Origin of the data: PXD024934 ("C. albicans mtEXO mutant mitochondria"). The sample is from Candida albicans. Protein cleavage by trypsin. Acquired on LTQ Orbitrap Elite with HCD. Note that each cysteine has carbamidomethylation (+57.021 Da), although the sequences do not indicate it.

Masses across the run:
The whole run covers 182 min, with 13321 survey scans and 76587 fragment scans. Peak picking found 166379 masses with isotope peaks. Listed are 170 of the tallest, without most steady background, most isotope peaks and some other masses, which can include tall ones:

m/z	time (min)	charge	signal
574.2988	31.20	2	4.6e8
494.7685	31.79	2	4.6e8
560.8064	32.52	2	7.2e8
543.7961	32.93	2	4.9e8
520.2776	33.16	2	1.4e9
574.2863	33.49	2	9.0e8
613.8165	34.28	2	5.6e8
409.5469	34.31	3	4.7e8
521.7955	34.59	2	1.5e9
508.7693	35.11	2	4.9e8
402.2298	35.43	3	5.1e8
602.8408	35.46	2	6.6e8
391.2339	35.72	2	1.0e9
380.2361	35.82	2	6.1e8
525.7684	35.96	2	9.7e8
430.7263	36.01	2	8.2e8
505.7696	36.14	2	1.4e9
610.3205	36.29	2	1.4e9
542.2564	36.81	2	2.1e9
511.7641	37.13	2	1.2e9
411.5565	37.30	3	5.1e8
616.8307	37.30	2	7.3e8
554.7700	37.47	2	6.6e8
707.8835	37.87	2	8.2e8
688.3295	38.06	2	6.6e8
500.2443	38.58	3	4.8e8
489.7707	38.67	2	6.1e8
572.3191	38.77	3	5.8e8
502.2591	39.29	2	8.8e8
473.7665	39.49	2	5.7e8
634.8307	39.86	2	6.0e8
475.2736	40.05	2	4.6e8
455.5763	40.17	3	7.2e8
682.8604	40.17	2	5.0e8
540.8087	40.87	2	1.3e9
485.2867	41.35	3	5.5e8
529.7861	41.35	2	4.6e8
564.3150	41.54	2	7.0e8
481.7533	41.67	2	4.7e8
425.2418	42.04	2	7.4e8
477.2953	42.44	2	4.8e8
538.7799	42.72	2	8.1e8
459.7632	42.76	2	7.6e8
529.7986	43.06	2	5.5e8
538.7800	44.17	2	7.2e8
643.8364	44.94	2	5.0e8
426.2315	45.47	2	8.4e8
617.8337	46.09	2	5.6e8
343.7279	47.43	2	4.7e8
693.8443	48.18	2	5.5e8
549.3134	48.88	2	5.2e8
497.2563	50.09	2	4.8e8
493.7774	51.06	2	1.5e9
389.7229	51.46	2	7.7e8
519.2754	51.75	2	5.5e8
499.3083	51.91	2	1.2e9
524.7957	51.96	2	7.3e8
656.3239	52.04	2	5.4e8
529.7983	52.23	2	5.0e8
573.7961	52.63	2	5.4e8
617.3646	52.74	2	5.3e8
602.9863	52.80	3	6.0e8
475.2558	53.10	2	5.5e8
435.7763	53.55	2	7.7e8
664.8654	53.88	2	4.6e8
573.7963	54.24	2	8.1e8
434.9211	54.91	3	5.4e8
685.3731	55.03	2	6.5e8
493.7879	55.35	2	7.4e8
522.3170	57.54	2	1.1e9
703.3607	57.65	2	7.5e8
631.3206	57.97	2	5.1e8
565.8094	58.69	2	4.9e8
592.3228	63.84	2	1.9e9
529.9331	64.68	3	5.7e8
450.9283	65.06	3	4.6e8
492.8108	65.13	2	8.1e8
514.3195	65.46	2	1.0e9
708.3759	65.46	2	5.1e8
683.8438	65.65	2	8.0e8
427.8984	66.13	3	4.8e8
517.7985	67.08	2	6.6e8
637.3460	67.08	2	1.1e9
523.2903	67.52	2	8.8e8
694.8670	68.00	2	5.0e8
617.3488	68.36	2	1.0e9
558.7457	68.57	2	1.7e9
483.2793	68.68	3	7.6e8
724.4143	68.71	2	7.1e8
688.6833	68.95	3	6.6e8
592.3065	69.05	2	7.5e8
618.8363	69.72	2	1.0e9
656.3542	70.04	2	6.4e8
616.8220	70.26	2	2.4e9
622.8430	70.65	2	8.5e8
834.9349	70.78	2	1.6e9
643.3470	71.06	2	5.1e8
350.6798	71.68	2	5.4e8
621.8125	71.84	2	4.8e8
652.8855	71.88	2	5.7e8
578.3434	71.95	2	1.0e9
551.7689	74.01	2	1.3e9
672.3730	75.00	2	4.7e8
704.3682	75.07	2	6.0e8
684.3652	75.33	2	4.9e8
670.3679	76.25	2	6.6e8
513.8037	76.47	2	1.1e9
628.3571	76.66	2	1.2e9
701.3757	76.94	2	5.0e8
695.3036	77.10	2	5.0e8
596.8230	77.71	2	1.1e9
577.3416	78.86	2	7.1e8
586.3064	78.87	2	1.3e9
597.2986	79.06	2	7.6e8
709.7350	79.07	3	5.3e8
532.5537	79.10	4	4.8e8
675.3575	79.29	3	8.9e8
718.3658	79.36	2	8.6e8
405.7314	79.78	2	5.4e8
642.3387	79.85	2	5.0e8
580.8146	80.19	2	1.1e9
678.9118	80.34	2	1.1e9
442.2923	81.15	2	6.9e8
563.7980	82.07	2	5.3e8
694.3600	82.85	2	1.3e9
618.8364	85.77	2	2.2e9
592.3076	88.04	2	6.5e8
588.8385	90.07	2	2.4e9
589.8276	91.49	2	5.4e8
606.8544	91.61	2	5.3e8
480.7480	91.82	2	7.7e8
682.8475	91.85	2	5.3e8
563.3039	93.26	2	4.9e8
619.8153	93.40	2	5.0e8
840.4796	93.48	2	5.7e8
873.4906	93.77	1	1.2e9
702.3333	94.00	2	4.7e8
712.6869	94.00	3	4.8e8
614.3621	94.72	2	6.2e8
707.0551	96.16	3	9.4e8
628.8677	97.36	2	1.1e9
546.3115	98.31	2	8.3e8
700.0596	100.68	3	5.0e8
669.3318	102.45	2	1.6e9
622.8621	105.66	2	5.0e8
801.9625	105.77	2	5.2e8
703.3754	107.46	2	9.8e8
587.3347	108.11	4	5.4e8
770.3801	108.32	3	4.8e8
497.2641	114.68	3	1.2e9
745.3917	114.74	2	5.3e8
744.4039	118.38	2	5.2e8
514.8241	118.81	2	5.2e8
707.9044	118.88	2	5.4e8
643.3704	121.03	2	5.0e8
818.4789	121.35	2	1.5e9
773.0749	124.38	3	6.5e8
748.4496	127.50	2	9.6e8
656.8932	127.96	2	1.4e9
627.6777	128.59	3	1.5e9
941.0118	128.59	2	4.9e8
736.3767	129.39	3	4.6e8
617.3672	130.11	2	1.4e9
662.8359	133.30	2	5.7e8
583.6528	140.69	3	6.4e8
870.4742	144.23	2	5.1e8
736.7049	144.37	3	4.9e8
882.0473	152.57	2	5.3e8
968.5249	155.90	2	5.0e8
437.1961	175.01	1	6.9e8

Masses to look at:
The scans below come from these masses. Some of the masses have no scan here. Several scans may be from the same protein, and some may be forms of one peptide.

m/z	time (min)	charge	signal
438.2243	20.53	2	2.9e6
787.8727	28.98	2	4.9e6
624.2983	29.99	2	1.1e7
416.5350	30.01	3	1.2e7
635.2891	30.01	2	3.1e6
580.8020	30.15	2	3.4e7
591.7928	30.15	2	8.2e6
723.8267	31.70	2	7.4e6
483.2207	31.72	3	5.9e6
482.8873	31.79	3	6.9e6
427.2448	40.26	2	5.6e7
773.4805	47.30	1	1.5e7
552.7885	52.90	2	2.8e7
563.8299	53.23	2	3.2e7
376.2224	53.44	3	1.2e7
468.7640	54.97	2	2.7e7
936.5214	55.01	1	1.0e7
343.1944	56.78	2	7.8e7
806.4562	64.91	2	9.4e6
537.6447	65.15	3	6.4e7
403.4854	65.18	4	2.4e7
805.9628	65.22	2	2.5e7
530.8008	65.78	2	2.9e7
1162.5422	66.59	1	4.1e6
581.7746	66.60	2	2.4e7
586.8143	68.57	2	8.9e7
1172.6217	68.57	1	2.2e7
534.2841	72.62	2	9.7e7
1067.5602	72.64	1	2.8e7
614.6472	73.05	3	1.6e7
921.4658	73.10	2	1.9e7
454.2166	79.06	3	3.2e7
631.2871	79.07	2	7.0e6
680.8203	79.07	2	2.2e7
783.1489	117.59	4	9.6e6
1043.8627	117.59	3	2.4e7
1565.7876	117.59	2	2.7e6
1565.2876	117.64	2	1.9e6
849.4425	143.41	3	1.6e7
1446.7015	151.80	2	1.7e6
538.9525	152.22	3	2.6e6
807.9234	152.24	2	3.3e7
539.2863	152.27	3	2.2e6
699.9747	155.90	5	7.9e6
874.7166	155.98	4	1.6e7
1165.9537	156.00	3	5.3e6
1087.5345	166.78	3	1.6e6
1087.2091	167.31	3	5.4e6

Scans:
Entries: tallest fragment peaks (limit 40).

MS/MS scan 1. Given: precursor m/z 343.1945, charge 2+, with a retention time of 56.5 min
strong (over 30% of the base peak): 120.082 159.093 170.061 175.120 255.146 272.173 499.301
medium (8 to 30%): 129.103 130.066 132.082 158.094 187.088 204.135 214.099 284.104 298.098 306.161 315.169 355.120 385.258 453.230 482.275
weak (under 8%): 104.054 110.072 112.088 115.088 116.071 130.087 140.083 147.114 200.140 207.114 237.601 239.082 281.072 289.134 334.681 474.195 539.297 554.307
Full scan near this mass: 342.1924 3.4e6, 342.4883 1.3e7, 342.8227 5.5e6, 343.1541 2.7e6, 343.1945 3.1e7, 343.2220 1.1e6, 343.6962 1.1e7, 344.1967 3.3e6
Marked peaks: no assignments
Top hit: unassigned

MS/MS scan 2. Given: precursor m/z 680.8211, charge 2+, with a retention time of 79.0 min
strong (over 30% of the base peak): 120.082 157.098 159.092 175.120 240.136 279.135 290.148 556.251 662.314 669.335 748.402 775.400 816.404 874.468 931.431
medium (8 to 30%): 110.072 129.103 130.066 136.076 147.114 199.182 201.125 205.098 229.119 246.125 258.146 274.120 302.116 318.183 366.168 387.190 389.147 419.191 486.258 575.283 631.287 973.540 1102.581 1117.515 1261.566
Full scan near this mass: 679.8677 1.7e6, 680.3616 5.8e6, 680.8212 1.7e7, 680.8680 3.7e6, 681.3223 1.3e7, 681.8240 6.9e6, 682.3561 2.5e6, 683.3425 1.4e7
Marked peaks:
| m/z | ion |
|---|---|
| 175.120 | y1 |
| 290.148 | y2 |
| 419.191 | y3 |
| 556.251 | y4 |
| 669.335 | y5 |
| 816.404 | y6 |
| 931.431 | y7 |
| 1117.515 | y8 |
| 1261.566 | y10 |
| 631.287 | y10^2 |
| 157.098 | b2 |
| 129.103 | a2 |
| 246.125 | internal SW-28 |
| 274.120 | internal SW |
| 302.116 | internal WD |
| 389.147 | internal SWD |
| 110.072 | H immonium |
| 120.082 | F immonium |
| 159.092 | W immonium |
Top hit: VGSWDFIHEDR
Match probability: 0.99
Looks chimeric with: ASVEVVISPTSDR, 2+, precursor 680.36. Ions: b3 258.146, b4 387.190, b5 486.258, y5 575.283, y6 662.314, y7 775.400, y8 874.468, y9 973.540, y10 1102.581

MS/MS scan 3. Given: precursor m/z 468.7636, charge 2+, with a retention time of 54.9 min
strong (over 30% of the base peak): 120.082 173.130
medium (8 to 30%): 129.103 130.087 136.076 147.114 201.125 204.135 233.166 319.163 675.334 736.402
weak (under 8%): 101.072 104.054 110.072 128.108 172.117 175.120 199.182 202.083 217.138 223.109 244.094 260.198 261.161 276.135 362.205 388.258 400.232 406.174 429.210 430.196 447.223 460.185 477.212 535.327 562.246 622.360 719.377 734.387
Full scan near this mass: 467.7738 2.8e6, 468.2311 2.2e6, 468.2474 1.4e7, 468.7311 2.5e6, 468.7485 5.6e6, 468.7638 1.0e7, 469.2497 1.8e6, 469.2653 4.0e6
Marked peaks:
| m/z | ion |
|---|---|
| 147.114 | y1 |
| 260.198 | y2 |
| 388.258 | y4 |
| 535.327 | y5 |
| 622.360 | y6 |
| 736.402 | y7 |
| 201.125 | b2 |
| 129.103 | y1-18 |
| 130.087 | y1-17 |
| 719.377 | y7-17 |
| 173.130 | a2 |
| 202.083 | internal NS |
| 276.135 | internal FGA |
| 406.174 | internal NSFG |
| 120.082 | F immonium |
Top hit: SINSFGAIK
Match probability: 0.99

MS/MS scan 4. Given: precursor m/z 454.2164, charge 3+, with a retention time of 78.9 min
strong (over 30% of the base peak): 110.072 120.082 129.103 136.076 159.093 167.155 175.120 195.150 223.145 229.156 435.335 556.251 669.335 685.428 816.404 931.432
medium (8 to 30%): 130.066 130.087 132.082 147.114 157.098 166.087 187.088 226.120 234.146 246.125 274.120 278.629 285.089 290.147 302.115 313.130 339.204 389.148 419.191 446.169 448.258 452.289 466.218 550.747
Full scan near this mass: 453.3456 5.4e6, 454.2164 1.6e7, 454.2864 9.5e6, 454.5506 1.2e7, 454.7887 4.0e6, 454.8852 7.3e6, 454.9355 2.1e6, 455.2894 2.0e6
The same neutral mass as scan 2, at another charge and at about the same time. Shared peaks include that scan's b2, y1, y2, y3, y4, y5, y6 and y7.
Marked peaks:
| m/z | ion |
|---|---|
| 175.120 | y1 |
| 290.147 | y2 |
| 419.191 | y3 |
| 556.251 | y4 |
| 278.629 | y4^2 |
| 669.335 | y5 |
| 816.404 | y6 |
| 931.432 | y7 |
| 466.218 | y7^2 |
| 157.098 | b2 |
| 550.747 | y8-17^2 |
| 226.120 | b3-18 |
| 129.103 | a2 |
| 246.125 | internal SW-28 |
| 274.120 | internal SW |
| 302.115 | internal WD |
| 389.148 | internal SWD |
| 446.169 | internal GSWD |
| 110.072 | H immonium |
| 120.082 | F immonium |
| 159.093 | W immonium |
Top hit: VGSWDFIHEDR
Match probability: 0.99

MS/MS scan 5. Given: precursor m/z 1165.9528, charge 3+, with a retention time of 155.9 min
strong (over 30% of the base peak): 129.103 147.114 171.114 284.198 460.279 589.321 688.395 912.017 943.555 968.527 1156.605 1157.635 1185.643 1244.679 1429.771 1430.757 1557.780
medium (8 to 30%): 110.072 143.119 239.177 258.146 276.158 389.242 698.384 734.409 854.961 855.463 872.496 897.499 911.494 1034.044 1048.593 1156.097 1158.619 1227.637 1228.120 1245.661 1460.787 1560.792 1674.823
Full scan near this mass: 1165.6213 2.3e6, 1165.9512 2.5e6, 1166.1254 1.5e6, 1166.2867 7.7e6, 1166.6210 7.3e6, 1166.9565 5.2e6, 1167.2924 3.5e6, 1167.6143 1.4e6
Marked peaks:
| m/z | ion |
|---|---|
| 147.114 | y1 |
| 276.158 | y2 |
| 389.242 | y3 |
| 460.279 | y4 |
| 589.321 | y5 |
| 688.395 | y6 |
| 872.496 | y8 |
| 943.555 | y9 |
| 1157.635 | y11 |
| 1244.679 | y12 |
| 1429.771 | y14 |
| 1560.792 | y15 |
| 1674.823 | y16 |
| 1156.097 | y23^2 |
| 171.114 | b2 |
| 284.198 | b3 |
| 1048.593 | b11 |
| 1185.643 | b12 |
| 698.384 | b14^2 |
| 854.961 | b18^2 |
| 911.494 | b19^2 |
| 968.527 | b20^2 |
| 1034.044 | b21^2 |
| 1227.637 | b25^2 |
| 129.103 | y1-18 |
| 258.146 | y2-18 |
| 143.119 | a2 |
| 110.072 | H immonium |
| 855.463 | b18^2 M+1 |
| 1156.605 | y23^2 M+1 |
Top hit: VALVGDAAHTIHPLAGQGLNMGQSDVAALVEALEK
Match probability: 0.99

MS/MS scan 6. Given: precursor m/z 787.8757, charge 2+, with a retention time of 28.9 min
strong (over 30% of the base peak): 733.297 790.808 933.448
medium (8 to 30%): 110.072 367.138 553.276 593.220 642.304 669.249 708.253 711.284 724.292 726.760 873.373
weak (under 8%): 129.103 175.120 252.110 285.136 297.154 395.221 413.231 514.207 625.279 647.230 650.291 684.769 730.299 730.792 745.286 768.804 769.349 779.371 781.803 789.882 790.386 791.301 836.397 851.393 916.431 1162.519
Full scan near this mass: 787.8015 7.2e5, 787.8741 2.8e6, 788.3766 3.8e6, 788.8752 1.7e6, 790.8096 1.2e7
Marked peaks:
| m/z | ion |
|---|---|
| 175.120 | y1 |
| 553.276 | y4 |
| 933.448 | y8 |
| 1162.519 | y10 |
| 650.291 | y11^2 |
| 413.231 | b3 |
| 642.304 | b5 |
| 395.221 | b3-18 |
| 625.279 | b5-17 |
| 367.138 | internal HND |
| 514.207 | internal FHND |
| 110.072 | H immonium |
Top hit: KFHNDPPADYTNR
Match probability: 0.99

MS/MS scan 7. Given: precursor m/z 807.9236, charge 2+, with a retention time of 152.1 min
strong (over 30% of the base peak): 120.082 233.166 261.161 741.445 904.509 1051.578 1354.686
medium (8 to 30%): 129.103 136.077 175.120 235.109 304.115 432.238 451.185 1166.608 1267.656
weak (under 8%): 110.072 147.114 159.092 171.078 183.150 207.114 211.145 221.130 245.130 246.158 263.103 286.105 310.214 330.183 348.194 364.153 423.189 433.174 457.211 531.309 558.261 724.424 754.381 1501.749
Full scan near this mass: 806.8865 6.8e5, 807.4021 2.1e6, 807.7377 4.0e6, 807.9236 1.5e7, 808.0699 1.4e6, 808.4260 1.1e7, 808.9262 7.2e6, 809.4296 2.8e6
Marked peaks:
| m/z | ion |
|---|---|
| 175.120 | y1 |
| 246.158 | y2 |
| 432.238 | y3 |
| 531.309 | y4 |
| 741.445 | y6 |
| 904.509 | y7 |
| 1051.578 | y8 |
| 1166.608 | y9 |
| 1267.656 | y10 |
| 1354.686 | y11 |
| 1501.749 | y12 |
| 261.161 | b2 |
| 348.194 | b3 |
| 724.424 | y6-17 |
| 330.183 | b3-18 |
| 233.166 | a2 |
| 183.150 | internal PL-28 |
| 207.114 | internal FS-28 |
| 211.145 | internal PL |
| 235.109 | internal FS |
| 263.103 | internal DF |
| 286.105 | internal STD-18 |
| 304.115 | internal STD |
| 310.214 | internal PLV |
| 364.153 | internal TDF |
| 451.185 | internal FSTD |
| 120.082 | F immonium |
| 136.077 | Y immonium |
| 159.092 | W immonium |
Top hit: IFSTDFYPLVWAR
Match probability: 0.99

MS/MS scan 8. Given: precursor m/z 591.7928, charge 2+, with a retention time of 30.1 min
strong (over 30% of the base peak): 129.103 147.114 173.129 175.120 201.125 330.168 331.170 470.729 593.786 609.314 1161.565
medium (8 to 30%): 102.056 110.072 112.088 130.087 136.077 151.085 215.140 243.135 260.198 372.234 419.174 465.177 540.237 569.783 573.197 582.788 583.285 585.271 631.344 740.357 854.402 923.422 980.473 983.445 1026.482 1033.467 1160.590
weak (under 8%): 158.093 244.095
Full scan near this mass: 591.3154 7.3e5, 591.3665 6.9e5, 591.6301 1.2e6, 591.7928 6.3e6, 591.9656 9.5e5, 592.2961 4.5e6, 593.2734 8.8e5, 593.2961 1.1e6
Marked peaks: no assignments
Top hit: not identified

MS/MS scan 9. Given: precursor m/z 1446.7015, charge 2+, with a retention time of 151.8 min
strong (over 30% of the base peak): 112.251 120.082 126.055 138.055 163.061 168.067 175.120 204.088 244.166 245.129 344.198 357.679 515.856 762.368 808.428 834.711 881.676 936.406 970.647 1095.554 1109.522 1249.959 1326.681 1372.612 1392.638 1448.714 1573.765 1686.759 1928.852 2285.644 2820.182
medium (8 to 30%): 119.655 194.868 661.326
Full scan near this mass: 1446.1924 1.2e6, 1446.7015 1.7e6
Marked peaks: no assignments
Top hit: unidentified

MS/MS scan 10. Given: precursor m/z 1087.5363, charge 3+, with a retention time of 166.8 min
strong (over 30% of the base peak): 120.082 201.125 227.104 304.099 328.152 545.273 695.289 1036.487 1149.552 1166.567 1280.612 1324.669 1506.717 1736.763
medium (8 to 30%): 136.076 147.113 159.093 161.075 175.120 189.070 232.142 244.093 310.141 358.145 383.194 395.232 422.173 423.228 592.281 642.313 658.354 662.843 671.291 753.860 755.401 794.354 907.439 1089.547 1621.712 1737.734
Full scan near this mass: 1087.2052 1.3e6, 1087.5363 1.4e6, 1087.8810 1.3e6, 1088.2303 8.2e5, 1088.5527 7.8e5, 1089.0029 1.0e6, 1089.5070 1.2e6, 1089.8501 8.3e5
Marked peaks:
| m/z | ion |
|---|---|
| 147.113 | y1 |
| 422.173 | y3 |
| 592.281 | y5 |
| 1324.669 | y12 |
| 662.843 | y12^2 |
| 189.070 | b2 |
| 304.099 | b3 |
| 161.075 | a2 |
| 136.076 | Y immonium |
| 159.093 | W immonium |
Top hit: GMDIGSTLVLENYVAN[Deamidated]AWPSNHALLGICDK with an M+1 precursor
Match probability: 0.30
Runners-up: GMDIGSTLVLEN[Deamidated]YVANAWPSNHALLGICDK with an M+1 precursor (confidence 0.25)

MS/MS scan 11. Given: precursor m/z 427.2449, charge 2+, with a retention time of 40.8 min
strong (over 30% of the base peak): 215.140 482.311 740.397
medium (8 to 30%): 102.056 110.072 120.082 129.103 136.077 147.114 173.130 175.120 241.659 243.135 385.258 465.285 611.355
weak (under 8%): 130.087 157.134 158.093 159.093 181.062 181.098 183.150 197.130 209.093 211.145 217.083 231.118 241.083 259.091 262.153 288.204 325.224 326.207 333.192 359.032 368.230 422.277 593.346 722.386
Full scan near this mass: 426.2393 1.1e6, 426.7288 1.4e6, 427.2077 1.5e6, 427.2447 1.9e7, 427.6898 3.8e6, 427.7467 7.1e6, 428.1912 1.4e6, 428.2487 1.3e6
Marked peaks:
| m/z | ion |
|---|---|
| 175.120 | y1 |
| 288.204 | y2 |
| 385.258 | y3 |
| 482.311 | y4 |
| 241.659 | y4^2 |
| 611.355 | y5 |
| 740.397 | y6 |
| 243.135 | b2 |
| 158.093 | y1-17 |
| 368.230 | y3-17 |
| 465.285 | y4-17 |
| 593.346 | y5-18 |
| 722.386 | y6-18 |
| 215.140 | a2 |
| 183.150 | internal PI-28 |
| 211.145 | internal PI |
| 241.083 | internal EE-18 |
| 259.091 | internal EE |
| 102.056 | E immonium |
Top hit: IEEPPIR
Match probability: 0.99

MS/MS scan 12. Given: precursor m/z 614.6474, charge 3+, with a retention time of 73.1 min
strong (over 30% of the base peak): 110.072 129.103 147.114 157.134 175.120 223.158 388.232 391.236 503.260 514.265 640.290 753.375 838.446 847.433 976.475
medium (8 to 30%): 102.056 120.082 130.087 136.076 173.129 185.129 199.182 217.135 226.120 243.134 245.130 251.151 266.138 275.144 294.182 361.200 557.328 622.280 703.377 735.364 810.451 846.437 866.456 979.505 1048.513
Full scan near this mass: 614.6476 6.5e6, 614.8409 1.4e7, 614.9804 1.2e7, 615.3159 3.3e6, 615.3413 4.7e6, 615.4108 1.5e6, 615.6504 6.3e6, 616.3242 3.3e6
Marked peaks:
| m/z | ion |
|---|---|
| 175.120 | y1 |
| 388.232 | y3 |
| 503.260 | y4 |
| 703.377 | y6 |
| 847.433 | y8 |
| 976.475 | y9 |
| 251.151 | b2 |
| 640.290 | b5 |
| 753.375 | b6 |
| 866.456 | b7 |
| 361.200 | b3-18 |
| 622.280 | b5-18 |
| 735.364 | b6-18 |
| 223.158 | a2 |
| 243.134 | internal IE |
| 102.056 | E immonium |
| 110.072 | H immonium |
Top hit: HLQCTLIEGSSLDNVR
Match probability: 0.99

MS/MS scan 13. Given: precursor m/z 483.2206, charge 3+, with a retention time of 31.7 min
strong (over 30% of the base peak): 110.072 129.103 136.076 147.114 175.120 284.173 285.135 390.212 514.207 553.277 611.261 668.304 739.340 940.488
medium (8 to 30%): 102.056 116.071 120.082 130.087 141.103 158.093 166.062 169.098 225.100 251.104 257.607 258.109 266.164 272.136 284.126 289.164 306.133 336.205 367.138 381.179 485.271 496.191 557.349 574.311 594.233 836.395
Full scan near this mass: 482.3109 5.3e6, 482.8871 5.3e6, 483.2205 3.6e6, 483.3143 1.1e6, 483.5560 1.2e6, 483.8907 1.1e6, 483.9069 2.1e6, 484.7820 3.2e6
Marked peaks:
| m/z | ion |
|---|---|
| 175.120 | y1 |
| 289.164 | y2 |
| 390.212 | y3 |
| 553.277 | y4 |
| 668.304 | y5 |
| 739.340 | y6 |
| 836.395 | y7 |
| 285.135 | b2 |
| 514.207 | b4 |
| 257.607 | b4^2 |
| 611.261 | b5 |
| 306.133 | b5^2 |
| 158.093 | y1-17 |
| 272.136 | y2-17 |
| 496.191 | b4-18 |
| 594.233 | b5-17 |
| 141.103 | internal PA-28 |
| 169.098 | internal PA |
| 284.126 | internal PAD |
| 367.138 | internal HND |
| 381.179 | internal DPPA |
| 110.072 | H immonium |
| 120.082 | F immonium |
| 136.076 | Y immonium |
| 258.109 | b4^2 M+1 |
Top hit: FHNDPPADYTNR with an M+1 precursor
Match probability: 0.99

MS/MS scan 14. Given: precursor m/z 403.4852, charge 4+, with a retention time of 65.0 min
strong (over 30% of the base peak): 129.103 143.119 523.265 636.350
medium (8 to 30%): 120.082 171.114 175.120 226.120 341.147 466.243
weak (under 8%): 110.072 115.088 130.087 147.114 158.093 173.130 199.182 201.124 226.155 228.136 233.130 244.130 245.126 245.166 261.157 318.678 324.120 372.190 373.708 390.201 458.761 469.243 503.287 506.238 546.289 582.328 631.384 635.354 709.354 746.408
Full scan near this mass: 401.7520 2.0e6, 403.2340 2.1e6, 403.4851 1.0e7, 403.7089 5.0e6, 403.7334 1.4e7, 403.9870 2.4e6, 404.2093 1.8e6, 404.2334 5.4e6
Marked peaks:
| m/z | ion |
|---|---|
| 147.114 | y1 |
| 261.157 | y2 |
| 390.201 | y3 |
| 503.287 | y4 |
| 631.384 | y5 |
| 746.408 | y6 |
| 373.708 | y6^2 |
| 458.761 | y8^2 |
| 582.328 | b5 |
| 129.103 | y1-18 |
| 130.087 | y1-17 |
| 244.130 | y2-17 |
| 372.190 | y3-18 |
Top hit: LKPQDLGIDKIENK
Match probability: 0.90

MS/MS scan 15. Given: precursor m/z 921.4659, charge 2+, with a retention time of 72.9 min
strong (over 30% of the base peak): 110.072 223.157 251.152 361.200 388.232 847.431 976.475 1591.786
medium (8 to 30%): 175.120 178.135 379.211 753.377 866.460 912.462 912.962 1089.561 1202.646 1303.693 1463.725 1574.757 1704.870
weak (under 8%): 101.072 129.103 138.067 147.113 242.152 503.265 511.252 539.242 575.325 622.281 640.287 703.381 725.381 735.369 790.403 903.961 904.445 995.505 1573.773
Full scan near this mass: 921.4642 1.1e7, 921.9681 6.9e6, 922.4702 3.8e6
Same neutral mass as scan 12, at another charge and at about the same time. Shared peaks include that scan's b6, b7, y1, y3, y4, y6, y8 and y9.
Marked peaks:
| m/z | ion |
|---|---|
| 175.120 | y1 |
| 388.232 | y3 |
| 503.265 | y4 |
| 703.381 | y6 |
| 790.403 | y7 |
| 847.431 | y8 |
| 976.475 | y9 |
| 1089.561 | y10 |
| 1202.646 | y11 |
| 1303.693 | y12 |
| 1463.725 | y13 |
| 1591.786 | y14 |
| 1704.870 | y15 |
| 251.152 | b2 |
| 379.211 | b3 |
| 539.242 | b4 |
| 640.287 | b5 |
| 753.377 | b6 |
| 866.460 | b7 |
| 995.505 | b8 |
| 1573.773 | y14-18 |
| 1574.757 | y14-17 |
| 361.200 | b3-18 |
| 622.281 | b5-18 |
| 735.369 | b6-18 |
| 223.157 | a2 |
| 511.252 | a4 |
| 725.381 | a6 |
| 912.462 | precursor-18^2 |
| 912.962 | precursor-17^2 |
| 242.152 | internal LQ |
| 101.072 | Q immonium |
| 110.072 | H immonium |
Top hit: HLQCTLIEGSSLDNVR
Match probability: 0.99

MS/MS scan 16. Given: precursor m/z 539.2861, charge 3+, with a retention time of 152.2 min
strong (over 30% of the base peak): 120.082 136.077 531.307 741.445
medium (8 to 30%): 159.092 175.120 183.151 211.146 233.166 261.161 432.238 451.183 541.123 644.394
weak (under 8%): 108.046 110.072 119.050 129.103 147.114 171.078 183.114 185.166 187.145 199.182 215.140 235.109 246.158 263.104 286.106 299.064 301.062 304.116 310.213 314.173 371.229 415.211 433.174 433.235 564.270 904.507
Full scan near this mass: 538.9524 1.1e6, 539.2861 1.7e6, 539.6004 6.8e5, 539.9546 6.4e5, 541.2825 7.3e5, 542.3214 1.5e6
Marked peaks:
| m/z | ion |
|---|---|
| 175.120 | y1 |
| 246.158 | y2 |
| 432.238 | y3 |
| 531.307 | y4 |
| 644.394 | y5 |
| 741.445 | y6 |
| 371.229 | y6^2 |
| 904.507 | y7 |
| 261.161 | b2 |
| 564.270 | b5 |
| 415.211 | y3-17 |
| 233.166 | a2 |
| 183.151 | internal PL-28 |
| 211.146 | internal PL |
| 235.109 | internal FS |
| 263.104 | internal DF |
| 286.106 | internal STD-18 |
| 304.116 | internal STD |
| 310.213 | internal PLV |
| 451.183 | internal FSTD |
| 120.082 | F immonium |
| 136.077 | Y immonium |
| 159.092 | W immonium |
Top hit: IFSTDFYPLVWAR with an M+1 precursor
Match probability: 0.99

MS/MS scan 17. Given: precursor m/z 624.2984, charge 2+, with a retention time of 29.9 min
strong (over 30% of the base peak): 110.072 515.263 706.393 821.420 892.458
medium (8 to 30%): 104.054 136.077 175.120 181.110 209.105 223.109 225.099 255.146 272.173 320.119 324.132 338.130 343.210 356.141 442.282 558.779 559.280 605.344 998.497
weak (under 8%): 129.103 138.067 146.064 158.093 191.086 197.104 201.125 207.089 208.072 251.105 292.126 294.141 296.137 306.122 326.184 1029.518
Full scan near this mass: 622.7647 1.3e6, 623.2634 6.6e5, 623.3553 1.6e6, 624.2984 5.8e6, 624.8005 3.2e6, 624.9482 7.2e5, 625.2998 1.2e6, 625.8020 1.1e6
Marked peaks:
| m/z | ion |
|---|---|
| 175.120 | y1 |
| 272.173 | y2 |
| 343.210 | y3 |
| 442.282 | y4 |
| 605.344 | y5 |
| 706.393 | y6 |
| 821.420 | y7 |
| 892.458 | y8 |
| 1029.518 | y9 |
| 515.263 | y9^2 |
| 558.779 | y10^2 |
| 356.141 | b3 |
| 158.093 | y1-17 |
| 255.146 | y2-17 |
| 326.184 | y3-17 |
| 338.130 | b3-18 |
| 191.086 | a2 |
| 181.110 | internal HA-28 |
| 197.104 | internal SH-28 |
| 207.089 | internal SH-18 |
| 209.105 | internal HA |
| 225.099 | internal SH |
| 296.137 | internal SHA |
| 324.132 | internal HAD |
| 104.054 | M immonium |
| 110.072 | H immonium |
| 136.077 | Y immonium |
| 559.280 | y10^2 M+1 |
Top hit: MSHADTYVAPR
Match probability: 0.99

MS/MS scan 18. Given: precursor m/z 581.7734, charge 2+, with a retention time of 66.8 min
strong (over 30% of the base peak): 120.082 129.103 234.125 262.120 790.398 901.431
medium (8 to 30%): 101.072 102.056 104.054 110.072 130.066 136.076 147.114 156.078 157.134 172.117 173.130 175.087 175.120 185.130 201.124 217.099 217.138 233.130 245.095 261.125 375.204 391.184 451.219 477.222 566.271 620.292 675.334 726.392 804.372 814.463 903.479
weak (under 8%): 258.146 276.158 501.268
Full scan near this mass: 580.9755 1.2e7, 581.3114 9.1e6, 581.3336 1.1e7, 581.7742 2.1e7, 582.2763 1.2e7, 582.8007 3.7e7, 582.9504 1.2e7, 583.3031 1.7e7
Marked peaks:
| m/z | ion |
|---|---|
| 175.120 | y1 |
| 675.334 | y5 |
| 804.372 | y6 |
| 901.431 | y7 |
| 451.219 | y7^2 |
| 262.120 | b2 |
| 245.095 | b2-17 |
| 234.125 | a2 |
| 102.056 | E immonium |
| 120.082 | F immonium |
Top hit: FNPEELEER
Match probability: 0.98

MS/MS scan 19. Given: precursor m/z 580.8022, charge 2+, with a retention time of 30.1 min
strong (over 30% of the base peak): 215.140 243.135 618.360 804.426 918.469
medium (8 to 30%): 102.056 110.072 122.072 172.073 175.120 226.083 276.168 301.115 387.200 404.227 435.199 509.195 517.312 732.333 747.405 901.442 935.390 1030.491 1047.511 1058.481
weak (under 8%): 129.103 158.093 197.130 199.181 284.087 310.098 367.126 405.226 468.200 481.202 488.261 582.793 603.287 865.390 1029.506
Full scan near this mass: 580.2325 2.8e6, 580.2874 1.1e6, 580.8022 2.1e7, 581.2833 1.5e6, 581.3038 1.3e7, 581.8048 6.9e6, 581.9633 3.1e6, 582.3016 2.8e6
Marked peaks:
| m/z | ion |
|---|---|
| 175.120 | y1 |
| 276.168 | y2 |
| 404.227 | y3 |
| 517.312 | y4 |
| 618.360 | y5 |
| 747.405 | y6 |
| 804.426 | y7 |
| 918.469 | y8 |
| 1047.511 | y9 |
| 243.135 | b2 |
| 158.093 | y1-17 |
| 387.200 | y3-17 |
| 901.442 | y8-17 |
| 1029.506 | y9-18 |
| 1030.491 | y9-17 |
| 215.140 | a2 |
| 172.073 | internal NG |
| 301.115 | internal ENG |
| 102.056 | E immonium |
Top hit: LENGETIQTR
Match probability: 0.99

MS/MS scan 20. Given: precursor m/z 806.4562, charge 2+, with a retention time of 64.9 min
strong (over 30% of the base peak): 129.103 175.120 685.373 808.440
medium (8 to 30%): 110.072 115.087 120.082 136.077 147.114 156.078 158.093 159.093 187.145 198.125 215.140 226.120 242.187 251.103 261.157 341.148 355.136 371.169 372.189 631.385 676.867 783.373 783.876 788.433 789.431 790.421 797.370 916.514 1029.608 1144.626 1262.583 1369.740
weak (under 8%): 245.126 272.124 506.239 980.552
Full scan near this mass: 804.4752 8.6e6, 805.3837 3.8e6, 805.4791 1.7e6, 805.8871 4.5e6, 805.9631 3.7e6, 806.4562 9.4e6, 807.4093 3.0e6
Marked peaks:
| m/z | ion |
|---|---|
| 147.114 | y1 |
| 261.157 | y2 |
| 631.385 | y5 |
| 916.514 | y8 |
| 1029.608 | y9 |
| 1144.626 | y10 |
| 1369.740 | y12 |
| 685.373 | y12^2 |
| 242.187 | b2 |
| 980.552 | b9 |
| 129.103 | y1-18 |
| 372.189 | y3-18 |
| 676.867 | y12-17^2 |
| 341.148 | internal PQD |
Top hit: LKPQDLGIDKIENK with an M+1 precursor
Match probability: 0.90

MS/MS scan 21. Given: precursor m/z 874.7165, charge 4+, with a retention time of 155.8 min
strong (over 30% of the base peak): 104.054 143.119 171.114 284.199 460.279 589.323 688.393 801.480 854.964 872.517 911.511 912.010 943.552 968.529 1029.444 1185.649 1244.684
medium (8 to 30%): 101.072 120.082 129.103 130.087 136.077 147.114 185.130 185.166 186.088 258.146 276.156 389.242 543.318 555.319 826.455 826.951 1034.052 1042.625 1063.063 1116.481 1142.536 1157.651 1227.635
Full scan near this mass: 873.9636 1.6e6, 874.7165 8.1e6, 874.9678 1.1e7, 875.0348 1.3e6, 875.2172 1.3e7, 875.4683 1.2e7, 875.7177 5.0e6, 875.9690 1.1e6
Same neutral mass as scan 5, in a different charge state and at about the same time. The peaks in common include scan 5's y3, y4, y5, y6, y8, y9, y11 and y12.
Marked peaks:
| m/z | ion |
|---|---|
| 147.114 | y1 |
| 276.156 | y2 |
| 389.242 | y3 |
| 460.279 | y4 |
| 589.323 | y5 |
| 688.393 | y6 |
| 801.480 | y7 |
| 872.517 | y8 |
| 943.552 | y9 |
| 1042.625 | y10 |
| 1157.651 | y11 |
| 1244.684 | y12 |
| 171.114 | b2 |
| 284.199 | b3 |
| 555.319 | b6 |
| 1185.649 | b12 |
| 826.455 | b17^2 |
| 854.964 | b18^2 |
| 911.511 | b19^2 |
| 968.529 | b20^2 |
| 1034.052 | b21^2 |
| 1227.635 | b25^2 |
| 129.103 | y1-18 |
| 130.087 | y1-17 |
| 258.146 | y2-18 |
| 143.119 | a2 |
| 185.130 | internal AL |
| 186.088 | internal GQ |
| 101.072 | Q immonium |
| 104.054 | M immonium |
| 826.951 | b17^2 M+1 |
| 912.010 | b19^2 M+1 |
Top hit: VALVGDAAHTIHPLAGQGLNMGQSDVAALVEALEK
Match probability: 0.99

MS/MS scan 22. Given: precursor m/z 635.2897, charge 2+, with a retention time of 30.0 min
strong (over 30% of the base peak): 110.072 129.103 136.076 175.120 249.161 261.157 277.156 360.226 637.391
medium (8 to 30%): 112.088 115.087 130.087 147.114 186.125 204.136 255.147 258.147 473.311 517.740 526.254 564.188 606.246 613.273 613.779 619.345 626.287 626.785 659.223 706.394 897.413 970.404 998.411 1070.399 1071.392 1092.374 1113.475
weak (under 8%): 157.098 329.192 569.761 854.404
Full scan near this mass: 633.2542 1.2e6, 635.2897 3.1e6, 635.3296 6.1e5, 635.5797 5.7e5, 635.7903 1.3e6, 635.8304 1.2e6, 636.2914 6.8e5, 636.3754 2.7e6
Against scan 17, the neutral mass is about 21.98 Da heavier. Shared peaks include scan 17's y1 and y6. Moved by the same mass, divided by the ion's charge: that scan's y9^2 to 526.254.
Marked peaks:
| m/z | ion |
|---|---|
| 175.120 | y1 |
| 706.394 | y6 |
| 526.254 | y9^2 |
| 564.188 | b5 |
| 998.411 | b9 |
| 255.147 | y2-17 |
| 897.413 | y8-17 |
| 517.740 | y9-17^2 |
| 626.287 | precursor-18^2 |
| 110.072 | H immonium |
| 112.088 | R-17 immonium |
| 136.076 | Y immonium |
| 626.785 | precursor-18^2 M+1 |
Top hit: MSHADTYVAPR with a sodium ion in place of a proton (+21.982 Da) (unlocalised)
Match probability: 0.90

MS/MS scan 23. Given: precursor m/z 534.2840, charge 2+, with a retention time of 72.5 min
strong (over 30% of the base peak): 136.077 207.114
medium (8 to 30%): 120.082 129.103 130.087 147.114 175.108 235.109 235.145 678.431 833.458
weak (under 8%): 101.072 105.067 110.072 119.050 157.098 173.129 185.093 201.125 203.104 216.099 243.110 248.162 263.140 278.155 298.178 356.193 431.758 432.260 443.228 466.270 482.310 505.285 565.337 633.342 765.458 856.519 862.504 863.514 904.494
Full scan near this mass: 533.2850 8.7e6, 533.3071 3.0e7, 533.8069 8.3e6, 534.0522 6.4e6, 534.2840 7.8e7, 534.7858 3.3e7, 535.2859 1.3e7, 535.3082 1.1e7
Marked peaks:
| m/z | ion |
|---|---|
| 147.114 | y1 |
| 278.155 | y2 |
| 505.285 | y4 |
| 633.342 | y5 |
| 833.458 | y7 |
| 904.494 | y8 |
| 235.109 | b2 |
| 129.103 | y1-18 |
| 130.087 | y1-17 |
| 207.114 | a2 |
| 173.129 | internal SL-28 |
| 201.125 | internal SL |
| 243.110 | internal QN |
| 356.193 | internal LQN |
| 443.228 | internal SLQN |
| 101.072 | Q immonium |
| 136.077 | Y immonium |
Top hit: YASLQNIMK
Match probability: 0.99
Looks chimeric with: TTPSIVAFTK, 2+, precursor 532.81. Ions: b2 203.104, y2 248.162, y4 466.270, y5 565.337, y7 765.458, y8 862.504

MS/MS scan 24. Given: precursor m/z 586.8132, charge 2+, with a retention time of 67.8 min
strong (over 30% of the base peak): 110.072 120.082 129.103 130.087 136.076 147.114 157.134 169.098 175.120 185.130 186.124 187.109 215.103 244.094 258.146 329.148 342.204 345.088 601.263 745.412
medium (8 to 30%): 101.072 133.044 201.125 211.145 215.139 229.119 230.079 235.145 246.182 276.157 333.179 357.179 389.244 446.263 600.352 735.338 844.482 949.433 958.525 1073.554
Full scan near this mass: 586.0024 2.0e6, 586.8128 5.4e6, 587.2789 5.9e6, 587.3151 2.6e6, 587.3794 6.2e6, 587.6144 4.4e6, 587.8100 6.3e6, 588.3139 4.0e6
Marked peaks:
| m/z | ion |
|---|---|
| 147.114 | y1 |
| 276.157 | y2 |
| 389.244 | y3 |
| 745.412 | y6 |
| 844.482 | y7 |
| 958.525 | y8 |
| 1073.554 | y9 |
| 215.103 | b2 |
| 329.148 | b3 |
| 129.103 | y1-18 |
| 130.087 | y1-17 |
| 258.146 | y2-18 |
| 187.109 | a2 |
| 357.179 | internal DQL |
| 101.072 | Q immonium |
Top hit: VDNVDQLIEK
Match probability: 0.99

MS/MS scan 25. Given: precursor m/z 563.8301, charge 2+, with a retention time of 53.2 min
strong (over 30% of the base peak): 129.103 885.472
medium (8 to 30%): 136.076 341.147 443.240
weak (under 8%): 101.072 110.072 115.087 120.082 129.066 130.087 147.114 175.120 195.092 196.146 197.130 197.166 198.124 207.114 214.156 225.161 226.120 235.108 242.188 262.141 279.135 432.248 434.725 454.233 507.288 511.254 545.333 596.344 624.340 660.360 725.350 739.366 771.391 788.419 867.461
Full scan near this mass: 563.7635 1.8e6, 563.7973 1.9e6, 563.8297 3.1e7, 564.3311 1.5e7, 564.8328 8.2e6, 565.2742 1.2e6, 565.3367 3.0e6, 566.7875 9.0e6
Marked peaks:
| m/z | ion |
|---|---|
| 147.114 | y1 |
| 262.141 | y2 |
| 432.248 | y4 |
| 545.333 | y5 |
| 660.360 | y6 |
| 788.419 | y7 |
| 885.472 | y8 |
| 443.240 | y8^2 |
| 507.288 | y9^2 |
| 242.188 | b2 |
| 129.103 | y1-18 |
| 130.087 | y1-17 |
| 771.391 | y7-17 |
| 867.461 | y8-18 |
| 434.725 | y8-17^2 |
| 225.161 | b2-17 |
| 341.147 | internal PQD |
| 454.233 | internal PQDL |
| 511.254 | internal PQDLG |
| 624.340 | internal PQDLGI |
| 101.072 | Q immonium |
Top hit: LKPQDLGIDK
Match probability: 0.99

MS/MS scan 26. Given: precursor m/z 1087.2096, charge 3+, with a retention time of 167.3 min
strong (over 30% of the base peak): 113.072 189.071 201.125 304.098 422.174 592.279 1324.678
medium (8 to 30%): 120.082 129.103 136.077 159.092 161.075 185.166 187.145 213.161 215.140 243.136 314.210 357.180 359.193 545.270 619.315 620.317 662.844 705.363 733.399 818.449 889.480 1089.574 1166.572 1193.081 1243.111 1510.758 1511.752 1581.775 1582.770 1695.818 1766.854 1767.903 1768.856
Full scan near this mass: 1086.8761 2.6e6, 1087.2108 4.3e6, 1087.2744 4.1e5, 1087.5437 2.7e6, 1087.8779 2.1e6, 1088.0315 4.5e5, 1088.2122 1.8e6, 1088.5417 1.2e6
Marked peaks:
| m/z | ion |
|---|---|
| 422.174 | y3 |
| 592.279 | y5 |
| 705.363 | y6 |
| 818.449 | y7 |
| 889.480 | y8 |
| 1324.678 | y12 |
| 662.844 | y12^2 |
| 1510.758 | y13 |
| 1581.775 | y14 |
| 1695.818 | y15 |
| 1766.854 | y16 |
| 1193.081 | y21^2 |
| 189.071 | b2 |
| 304.098 | b3 |
| 129.103 | y1-18 |
| 161.075 | a2 |
| 185.166 | internal LV-28 |
| 187.145 | internal TL-28 |
| 213.161 | internal LV |
| 215.140 | internal TL |
| 243.136 | internal LE |
| 314.210 | internal TLV |
| 357.180 | internal LEN |
| 359.193 | internal IGST |
| 620.317 | internal PSNHAL |
| 136.077 | Y immonium |
| 159.092 | W immonium |
| 1511.752 | y13 M+1 |
| 1582.770 | y14 M+1 |
Top hit: GMDIGSTLVLENYVANAWPSNHALLGICDK with an M+1 precursor
Match probability: 0.85

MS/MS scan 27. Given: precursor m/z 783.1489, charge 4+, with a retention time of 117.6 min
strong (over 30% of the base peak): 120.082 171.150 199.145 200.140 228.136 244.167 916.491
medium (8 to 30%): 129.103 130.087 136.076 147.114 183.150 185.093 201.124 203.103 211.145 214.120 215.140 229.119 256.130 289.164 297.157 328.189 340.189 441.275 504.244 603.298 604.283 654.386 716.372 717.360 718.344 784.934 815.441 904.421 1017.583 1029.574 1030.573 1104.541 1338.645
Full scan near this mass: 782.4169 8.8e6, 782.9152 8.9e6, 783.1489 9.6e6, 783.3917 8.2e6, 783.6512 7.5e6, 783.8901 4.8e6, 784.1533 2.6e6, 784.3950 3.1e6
Marked peaks:
| m/z | ion |
|---|---|
| 147.114 | y1 |
| 244.167 | y2 |
| 199.145 | b2 |
| 328.189 | b3 |
| 441.275 | b4 |
| 654.386 | b6 |
| 129.103 | y1-18 |
| 130.087 | y1-17 |
| 171.150 | a2 |
| 340.189 | internal PIE |
Top hit: VVEIVNPIEPDLDNHNLTEIDTNVSDPK
Match probability: 0.60

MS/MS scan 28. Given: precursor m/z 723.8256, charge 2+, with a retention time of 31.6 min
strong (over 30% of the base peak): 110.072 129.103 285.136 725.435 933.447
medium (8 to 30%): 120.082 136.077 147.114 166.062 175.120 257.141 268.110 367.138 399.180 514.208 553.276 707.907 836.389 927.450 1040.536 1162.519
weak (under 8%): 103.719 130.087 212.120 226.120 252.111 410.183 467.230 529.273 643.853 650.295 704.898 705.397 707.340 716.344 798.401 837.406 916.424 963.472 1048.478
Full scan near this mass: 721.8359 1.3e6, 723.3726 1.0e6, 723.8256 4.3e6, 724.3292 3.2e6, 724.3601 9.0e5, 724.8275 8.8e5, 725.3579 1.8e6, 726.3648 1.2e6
Relative to scan 6, the neutral mass is about 128.10 Da lighter. The peaks in common include that scan's y1, y4, y8, y10 and y11^2. Shifted by that mass: scan 6's b3 to 285.136 (b2 here), b5 to 514.208 (b4 here).
Marked peaks:
| m/z | ion |
|---|---|
| 175.120 | y1 |
| 553.276 | y4 |
| 836.389 | y7 |
| 933.447 | y8 |
| 467.230 | y8^2 |
| 1048.478 | y9 |
| 1162.519 | y10 |
| 650.295 | y11^2 |
| 285.136 | b2 |
| 399.180 | b3 |
| 514.208 | b4 |
| 410.183 | y7-17^2 |
| 916.424 | y8-17 |
| 257.141 | a2 |
| 252.111 | internal HN |
| 367.138 | internal HND |
| 110.072 | H immonium |
| 120.082 | F immonium |
| 136.077 | Y immonium |
Top hit: FHNDPPADYTNR
Match probability: 0.99

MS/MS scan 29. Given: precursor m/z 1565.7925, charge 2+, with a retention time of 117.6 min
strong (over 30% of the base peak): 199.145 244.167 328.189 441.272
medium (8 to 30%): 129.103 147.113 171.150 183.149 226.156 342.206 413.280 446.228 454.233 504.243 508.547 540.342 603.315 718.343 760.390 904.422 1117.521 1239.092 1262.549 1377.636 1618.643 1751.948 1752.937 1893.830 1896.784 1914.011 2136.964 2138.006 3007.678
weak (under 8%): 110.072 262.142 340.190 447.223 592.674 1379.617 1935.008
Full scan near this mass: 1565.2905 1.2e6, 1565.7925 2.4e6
Marked peaks:
| m/z | ion |
|---|---|
| 147.113 | y1 |
| 244.167 | y2 |
| 446.228 | y4 |
| 760.390 | y7 |
| 2138.006 | y19 |
| 1239.092 | y22^2 |
| 199.145 | b2 |
| 328.189 | b3 |
| 441.272 | b4 |
| 540.342 | b5 |
| 129.103 | y1-18 |
| 226.156 | y2-18 |
| 171.150 | a2 |
| 413.280 | a4 |
| 340.190 | internal PIE |
| 342.206 | internal VEI |
| 454.233 | internal NPIE |
| 110.072 | H immonium |
Top hit: VVEIVNPIEPDLDN[Deamidated]HNLTEIDTNVSDPK
Match probability: 0.40
Runners-up: VVEIVNPIEPDLDNHN[Deamidated]LTEIDTNVSDPK (confidence 0.35); VVEIVNPIEPDLDNHNLTEIDTNVSDPK with an M+1 precursor (confidence 0.10)

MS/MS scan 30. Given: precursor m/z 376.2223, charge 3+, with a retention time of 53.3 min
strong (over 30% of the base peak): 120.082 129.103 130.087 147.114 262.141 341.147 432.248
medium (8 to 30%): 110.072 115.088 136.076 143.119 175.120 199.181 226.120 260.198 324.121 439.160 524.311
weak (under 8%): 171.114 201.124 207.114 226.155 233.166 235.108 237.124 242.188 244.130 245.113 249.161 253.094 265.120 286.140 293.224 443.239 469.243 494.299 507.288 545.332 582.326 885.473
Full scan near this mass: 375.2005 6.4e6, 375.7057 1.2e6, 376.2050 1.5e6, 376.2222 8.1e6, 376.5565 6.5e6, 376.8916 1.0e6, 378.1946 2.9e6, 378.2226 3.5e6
The same neutral mass as scan 25, at another charge and at about the same time. The peaks in common include scan 25's b2, y1, y2, y4, y5, y8, y8^2 and y9^2.
Marked peaks:
| m/z | ion |
|---|---|
| 147.114 | y1 |
| 262.141 | y2 |
| 432.248 | y4 |
| 545.332 | y5 |
| 885.473 | y8 |
| 443.239 | y8^2 |
| 507.288 | y9^2 |
| 242.188 | b2 |
| 582.326 | b5 |
| 129.103 | y1-18 |
| 130.087 | y1-17 |
| 244.130 | y2-18 |
| 245.113 | y2-17 |
| 286.140 | internal DLG |
| 341.147 | internal PQD |
| 469.243 | internal KPQD |
Top hit: LKPQDLGIDK
Match probability: 0.99

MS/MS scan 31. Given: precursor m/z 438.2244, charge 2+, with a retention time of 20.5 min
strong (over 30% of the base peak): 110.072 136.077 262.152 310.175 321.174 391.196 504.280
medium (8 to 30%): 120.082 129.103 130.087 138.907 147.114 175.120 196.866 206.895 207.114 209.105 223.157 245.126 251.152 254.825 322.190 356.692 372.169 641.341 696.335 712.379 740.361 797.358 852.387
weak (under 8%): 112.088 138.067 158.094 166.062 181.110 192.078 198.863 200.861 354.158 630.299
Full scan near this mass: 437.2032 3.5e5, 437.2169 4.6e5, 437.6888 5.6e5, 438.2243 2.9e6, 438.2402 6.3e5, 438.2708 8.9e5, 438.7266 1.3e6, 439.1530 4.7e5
Marked peaks:
| m/z | ion |
|---|---|
| 175.120 | y1 |
| 262.152 | y2 |
| 391.196 | y3 |
| 504.280 | y4 |
| 641.341 | y5 |
| 321.174 | y5^2 |
| 712.379 | y6 |
| 356.692 | y6^2 |
| 372.169 | b3 |
| 158.094 | y1-17 |
| 245.126 | y2-17 |
| 354.158 | b3-18 |
| 207.114 | a2 |
| 181.110 | internal AH-28 |
| 209.105 | internal AH |
| 223.157 | internal HI-28 |
| 251.152 | internal HI |
| 322.190 | internal AHI |
| 110.072 | H immonium |
| 112.088 | R-17 immonium |
| 136.077 | Y immonium |
Top hit: YAHIESR
Match probability: 0.99

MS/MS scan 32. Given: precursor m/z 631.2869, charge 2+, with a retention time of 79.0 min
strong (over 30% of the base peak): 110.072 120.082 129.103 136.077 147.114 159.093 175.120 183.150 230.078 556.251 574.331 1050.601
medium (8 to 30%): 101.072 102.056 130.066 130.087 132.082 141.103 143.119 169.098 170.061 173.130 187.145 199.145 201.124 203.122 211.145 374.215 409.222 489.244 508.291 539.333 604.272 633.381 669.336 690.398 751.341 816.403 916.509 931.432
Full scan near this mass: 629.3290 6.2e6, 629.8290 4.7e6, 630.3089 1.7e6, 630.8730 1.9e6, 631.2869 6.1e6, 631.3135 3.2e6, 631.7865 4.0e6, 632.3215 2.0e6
Relative to scan 4, the neutral mass is about 99.07 Da lighter. The two peak together, so the shorter may have broken off the longer in the ion source. Recurring here: scan 4's y1, y4, y5, y6 and y7.
Marked peaks:
| m/z | ion |
|---|---|
| 175.120 | y1 |
| 556.251 | y4 |
| 669.336 | y5 |
| 816.403 | y6 |
| 931.432 | y7 |
| 102.056 | E immonium |
| 110.072 | H immonium |
| 120.082 | F immonium |
| 159.093 | W immonium |
Top hit: GSWDFIHEDR
Match probability: 0.99

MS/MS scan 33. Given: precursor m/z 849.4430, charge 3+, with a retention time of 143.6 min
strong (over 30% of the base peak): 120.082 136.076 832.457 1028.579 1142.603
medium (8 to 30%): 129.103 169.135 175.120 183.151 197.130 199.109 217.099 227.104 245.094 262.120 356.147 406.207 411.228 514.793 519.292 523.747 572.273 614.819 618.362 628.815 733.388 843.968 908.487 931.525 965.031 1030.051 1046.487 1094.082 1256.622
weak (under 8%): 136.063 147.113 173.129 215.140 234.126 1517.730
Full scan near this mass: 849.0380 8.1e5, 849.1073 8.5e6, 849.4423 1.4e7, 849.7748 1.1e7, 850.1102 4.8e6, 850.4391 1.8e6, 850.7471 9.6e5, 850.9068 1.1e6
Marked peaks:
| m/z | ion |
|---|---|
| 175.120 | y1 |
| 406.207 | y4 |
| 519.292 | y5 |
| 618.362 | y6 |
| 733.388 | y7 |
| 832.457 | y8 |
| 931.525 | y9 |
| 1028.579 | y10 |
| 514.793 | y10^2 |
| 843.968 | y15^2 |
| 908.487 | y16^2 |
| 965.031 | y17^2 |
| 1094.082 | y19^2 |
| 1142.603 | y20^2 |
| 262.120 | b2 |
| 1517.730 | b12 |
| 245.094 | b2-17 |
| 234.126 | a2 |
| 169.135 | internal PV-28 |
| 197.130 | internal PV |
| 199.109 | internal PE-28 |
| 227.104 | internal PE |
| 356.147 | internal PEE |
| 411.228 | internal PVVD |
| 120.082 | F immonium |
| 136.076 | Y immonium |
Top hit: FNPEELEERYPLPVVDVLSGSR with an M+1 precursor
Match probability: 0.99

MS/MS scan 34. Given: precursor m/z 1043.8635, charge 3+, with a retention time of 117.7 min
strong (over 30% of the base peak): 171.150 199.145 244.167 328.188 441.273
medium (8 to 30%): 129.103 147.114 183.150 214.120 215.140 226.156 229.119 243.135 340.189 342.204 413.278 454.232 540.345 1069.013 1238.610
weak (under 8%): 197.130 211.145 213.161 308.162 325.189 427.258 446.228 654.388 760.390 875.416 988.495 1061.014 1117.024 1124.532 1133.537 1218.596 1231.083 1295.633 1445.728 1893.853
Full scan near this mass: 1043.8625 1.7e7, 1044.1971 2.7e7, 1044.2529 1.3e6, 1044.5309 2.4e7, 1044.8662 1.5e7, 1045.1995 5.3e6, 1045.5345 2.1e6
Marked peaks:
| m/z | ion |
|---|---|
| 147.114 | y1 |
| 244.167 | y2 |
| 446.228 | y4 |
| 760.390 | y7 |
| 875.416 | y8 |
| 988.495 | y9 |
| 1218.596 | y11 |
| 1445.728 | y13 |
| 1069.013 | y19^2 |
| 1133.537 | y20^2 |
| 1238.610 | y22^2 |
| 1295.633 | y23^2 |
| 199.145 | b2 |
| 328.188 | b3 |
| 441.273 | b4 |
| 540.345 | b5 |
| 654.388 | b6 |
| 129.103 | y1-18 |
| 226.156 | y2-18 |
| 1124.532 | y20-18^2 |
| 171.150 | a2 |
| 413.278 | a4 |
| 183.150 | internal PI-28 |
| 197.130 | internal LT-18 |
| 211.145 | internal PI |
| 213.161 | internal IV |
| 214.120 | internal VN |
| 215.140 | internal LT |
| 229.119 | internal VE |
| 243.135 | internal EI |
| 325.189 | internal NPI |
| 340.189 | internal PIE |
| 342.204 | internal VEI |
| 454.232 | internal NPIE |
Top hit: VVEIVNPIEPDLDNHNLTEIDTNVSDPK
Match probability: 0.99

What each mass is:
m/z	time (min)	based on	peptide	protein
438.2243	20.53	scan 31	YAHIESR	COQ6
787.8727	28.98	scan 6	KFHNDPPADYTNR	COQ6
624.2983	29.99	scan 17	MSHADTYVAPR	COQ6
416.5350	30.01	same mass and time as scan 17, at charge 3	MSHADTYVAPR	COQ6
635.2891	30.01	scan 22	MSHADTYVAPR + a sodium ion in place of a proton (+21.982 Da) (site open)	COQ6
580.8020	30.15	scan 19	LENGETIQTR	COQ6
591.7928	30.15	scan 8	not assigned	-
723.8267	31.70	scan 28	FHNDPPADYTNR	COQ6
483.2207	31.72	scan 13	FHNDPPADYTNR with an M+1 precursor	COQ6
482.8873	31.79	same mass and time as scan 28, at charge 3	FHNDPPADYTNR	COQ6
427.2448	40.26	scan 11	IEEPPIR	Probable electron transfer flavoprotein subunit beta (A0A1D8PTZ6)
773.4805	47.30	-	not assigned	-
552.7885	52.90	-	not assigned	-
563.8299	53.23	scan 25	LKPQDLGIDK	Probable electron transfer flavoprotein subunit beta (A0A1D8PTZ6)
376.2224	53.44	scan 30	LKPQDLGIDK	Probable electron transfer flavoprotein subunit beta (A0A1D8PTZ6)
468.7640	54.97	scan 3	SINSFGAIK	COQ6
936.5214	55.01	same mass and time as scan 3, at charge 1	SINSFGAIK	COQ6
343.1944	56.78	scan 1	not assigned	-
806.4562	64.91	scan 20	LKPQDLGIDKIENK with an M+1 precursor	Probable electron transfer flavoprotein subunit beta (A0A1D8PTZ6)
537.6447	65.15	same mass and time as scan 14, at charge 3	LKPQDLGIDKIENK	Probable electron transfer flavoprotein subunit beta (A0A1D8PTZ6)
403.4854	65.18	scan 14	LKPQDLGIDKIENK	Probable electron transfer flavoprotein subunit beta (A0A1D8PTZ6)
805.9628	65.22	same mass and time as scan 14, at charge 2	LKPQDLGIDKIENK	Probable electron transfer flavoprotein subunit beta (A0A1D8PTZ6)
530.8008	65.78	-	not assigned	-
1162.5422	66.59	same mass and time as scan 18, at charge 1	FNPEELEER	COQ6
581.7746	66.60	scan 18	FNPEELEER	COQ6
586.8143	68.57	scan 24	VDNVDQLIEK	Probable electron transfer flavoprotein subunit beta (A0A1D8PTZ6)
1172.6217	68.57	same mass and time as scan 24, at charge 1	VDNVDQLIEK	Probable electron transfer flavoprotein subunit beta (A0A1D8PTZ6)
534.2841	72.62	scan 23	YASLQNIMK	Probable electron transfer flavoprotein subunit beta (A0A1D8PTZ6)
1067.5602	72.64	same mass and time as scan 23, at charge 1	YASLQNIMK	Probable electron transfer flavoprotein subunit beta (A0A1D8PTZ6)
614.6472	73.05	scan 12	HLQCTLIEGSSLDNVR	COQ6
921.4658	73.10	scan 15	HLQCTLIEGSSLDNVR	COQ6
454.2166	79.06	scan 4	VGSWDFIHEDR	COQ6
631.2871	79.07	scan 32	GSWDFIHEDR	COQ6
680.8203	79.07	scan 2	VGSWDFIHEDR	COQ6
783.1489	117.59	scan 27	VVEIVNPIEPDLDNHNLTEIDTNVSDPK (uncertain)	COQ6, if the peptide is right
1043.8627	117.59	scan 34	VVEIVNPIEPDLDNHNLTEIDTNVSDPK	COQ6
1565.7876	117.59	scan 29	VVEIVNPIEPDLDN[Deamidated]HNLTEIDTNVSDPK (uncertain)	COQ6
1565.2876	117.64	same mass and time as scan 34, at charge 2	VVEIVNPIEPDLDNHNLTEIDTNVSDPK	COQ6
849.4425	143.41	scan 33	FNPEELEERYPLPVVDVLSGSR with an M+1 precursor	COQ6
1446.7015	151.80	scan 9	not assigned	-
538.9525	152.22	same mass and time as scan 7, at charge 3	IFSTDFYPLVWAR	COQ6
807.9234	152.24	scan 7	IFSTDFYPLVWAR	COQ6
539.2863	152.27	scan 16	IFSTDFYPLVWAR with an M+1 precursor	COQ6
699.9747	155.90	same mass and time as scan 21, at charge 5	VALVGDAAHTIHPLAGQGLNMGQSDVAALVEALEK	COQ6
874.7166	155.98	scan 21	VALVGDAAHTIHPLAGQGLNMGQSDVAALVEALEK	COQ6
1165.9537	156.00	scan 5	VALVGDAAHTIHPLAGQGLNMGQSDVAALVEALEK	COQ6
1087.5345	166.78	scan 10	GMDIGSTLVLENYVAN[Deamidated]AWPSNHALLGICDK with an M+1 precursor (only a guess)	COQ6, if the peptide is right
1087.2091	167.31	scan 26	GMDIGSTLVLENYVANAWPSNHALLGICDK with an M+1 precursor	COQ6

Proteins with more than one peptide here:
- Scans 2, 3, 4, 5, 6, 7, 12, 13, 15, 16, 17, 18, 19, 21, 22, 26, 28, 29, 31, 32, 33 and 34: 15 peptides of Ubiquinone biosynthesis monooxygenase COQ6, mitochondrial (COQ6, Q5AHZ4). These scans cover residues 42-70, 86-96, 160-187, 195-204, 219-225, 333-354, 361-406, 411-440, 444-456 and 462-470 of its 480 residues. Scans 10 and 27 may belong here too.
- Scans 11, 14, 20, 23, 24, 25 and 30: 5 peptides of Probable electron transfer flavoprotein subunit beta (CAALFM_CR09510CA, A0A1D8PTZ6). These scans cover residues 202-210, 219-232, 238-244 and 250-259 of its 266 residues.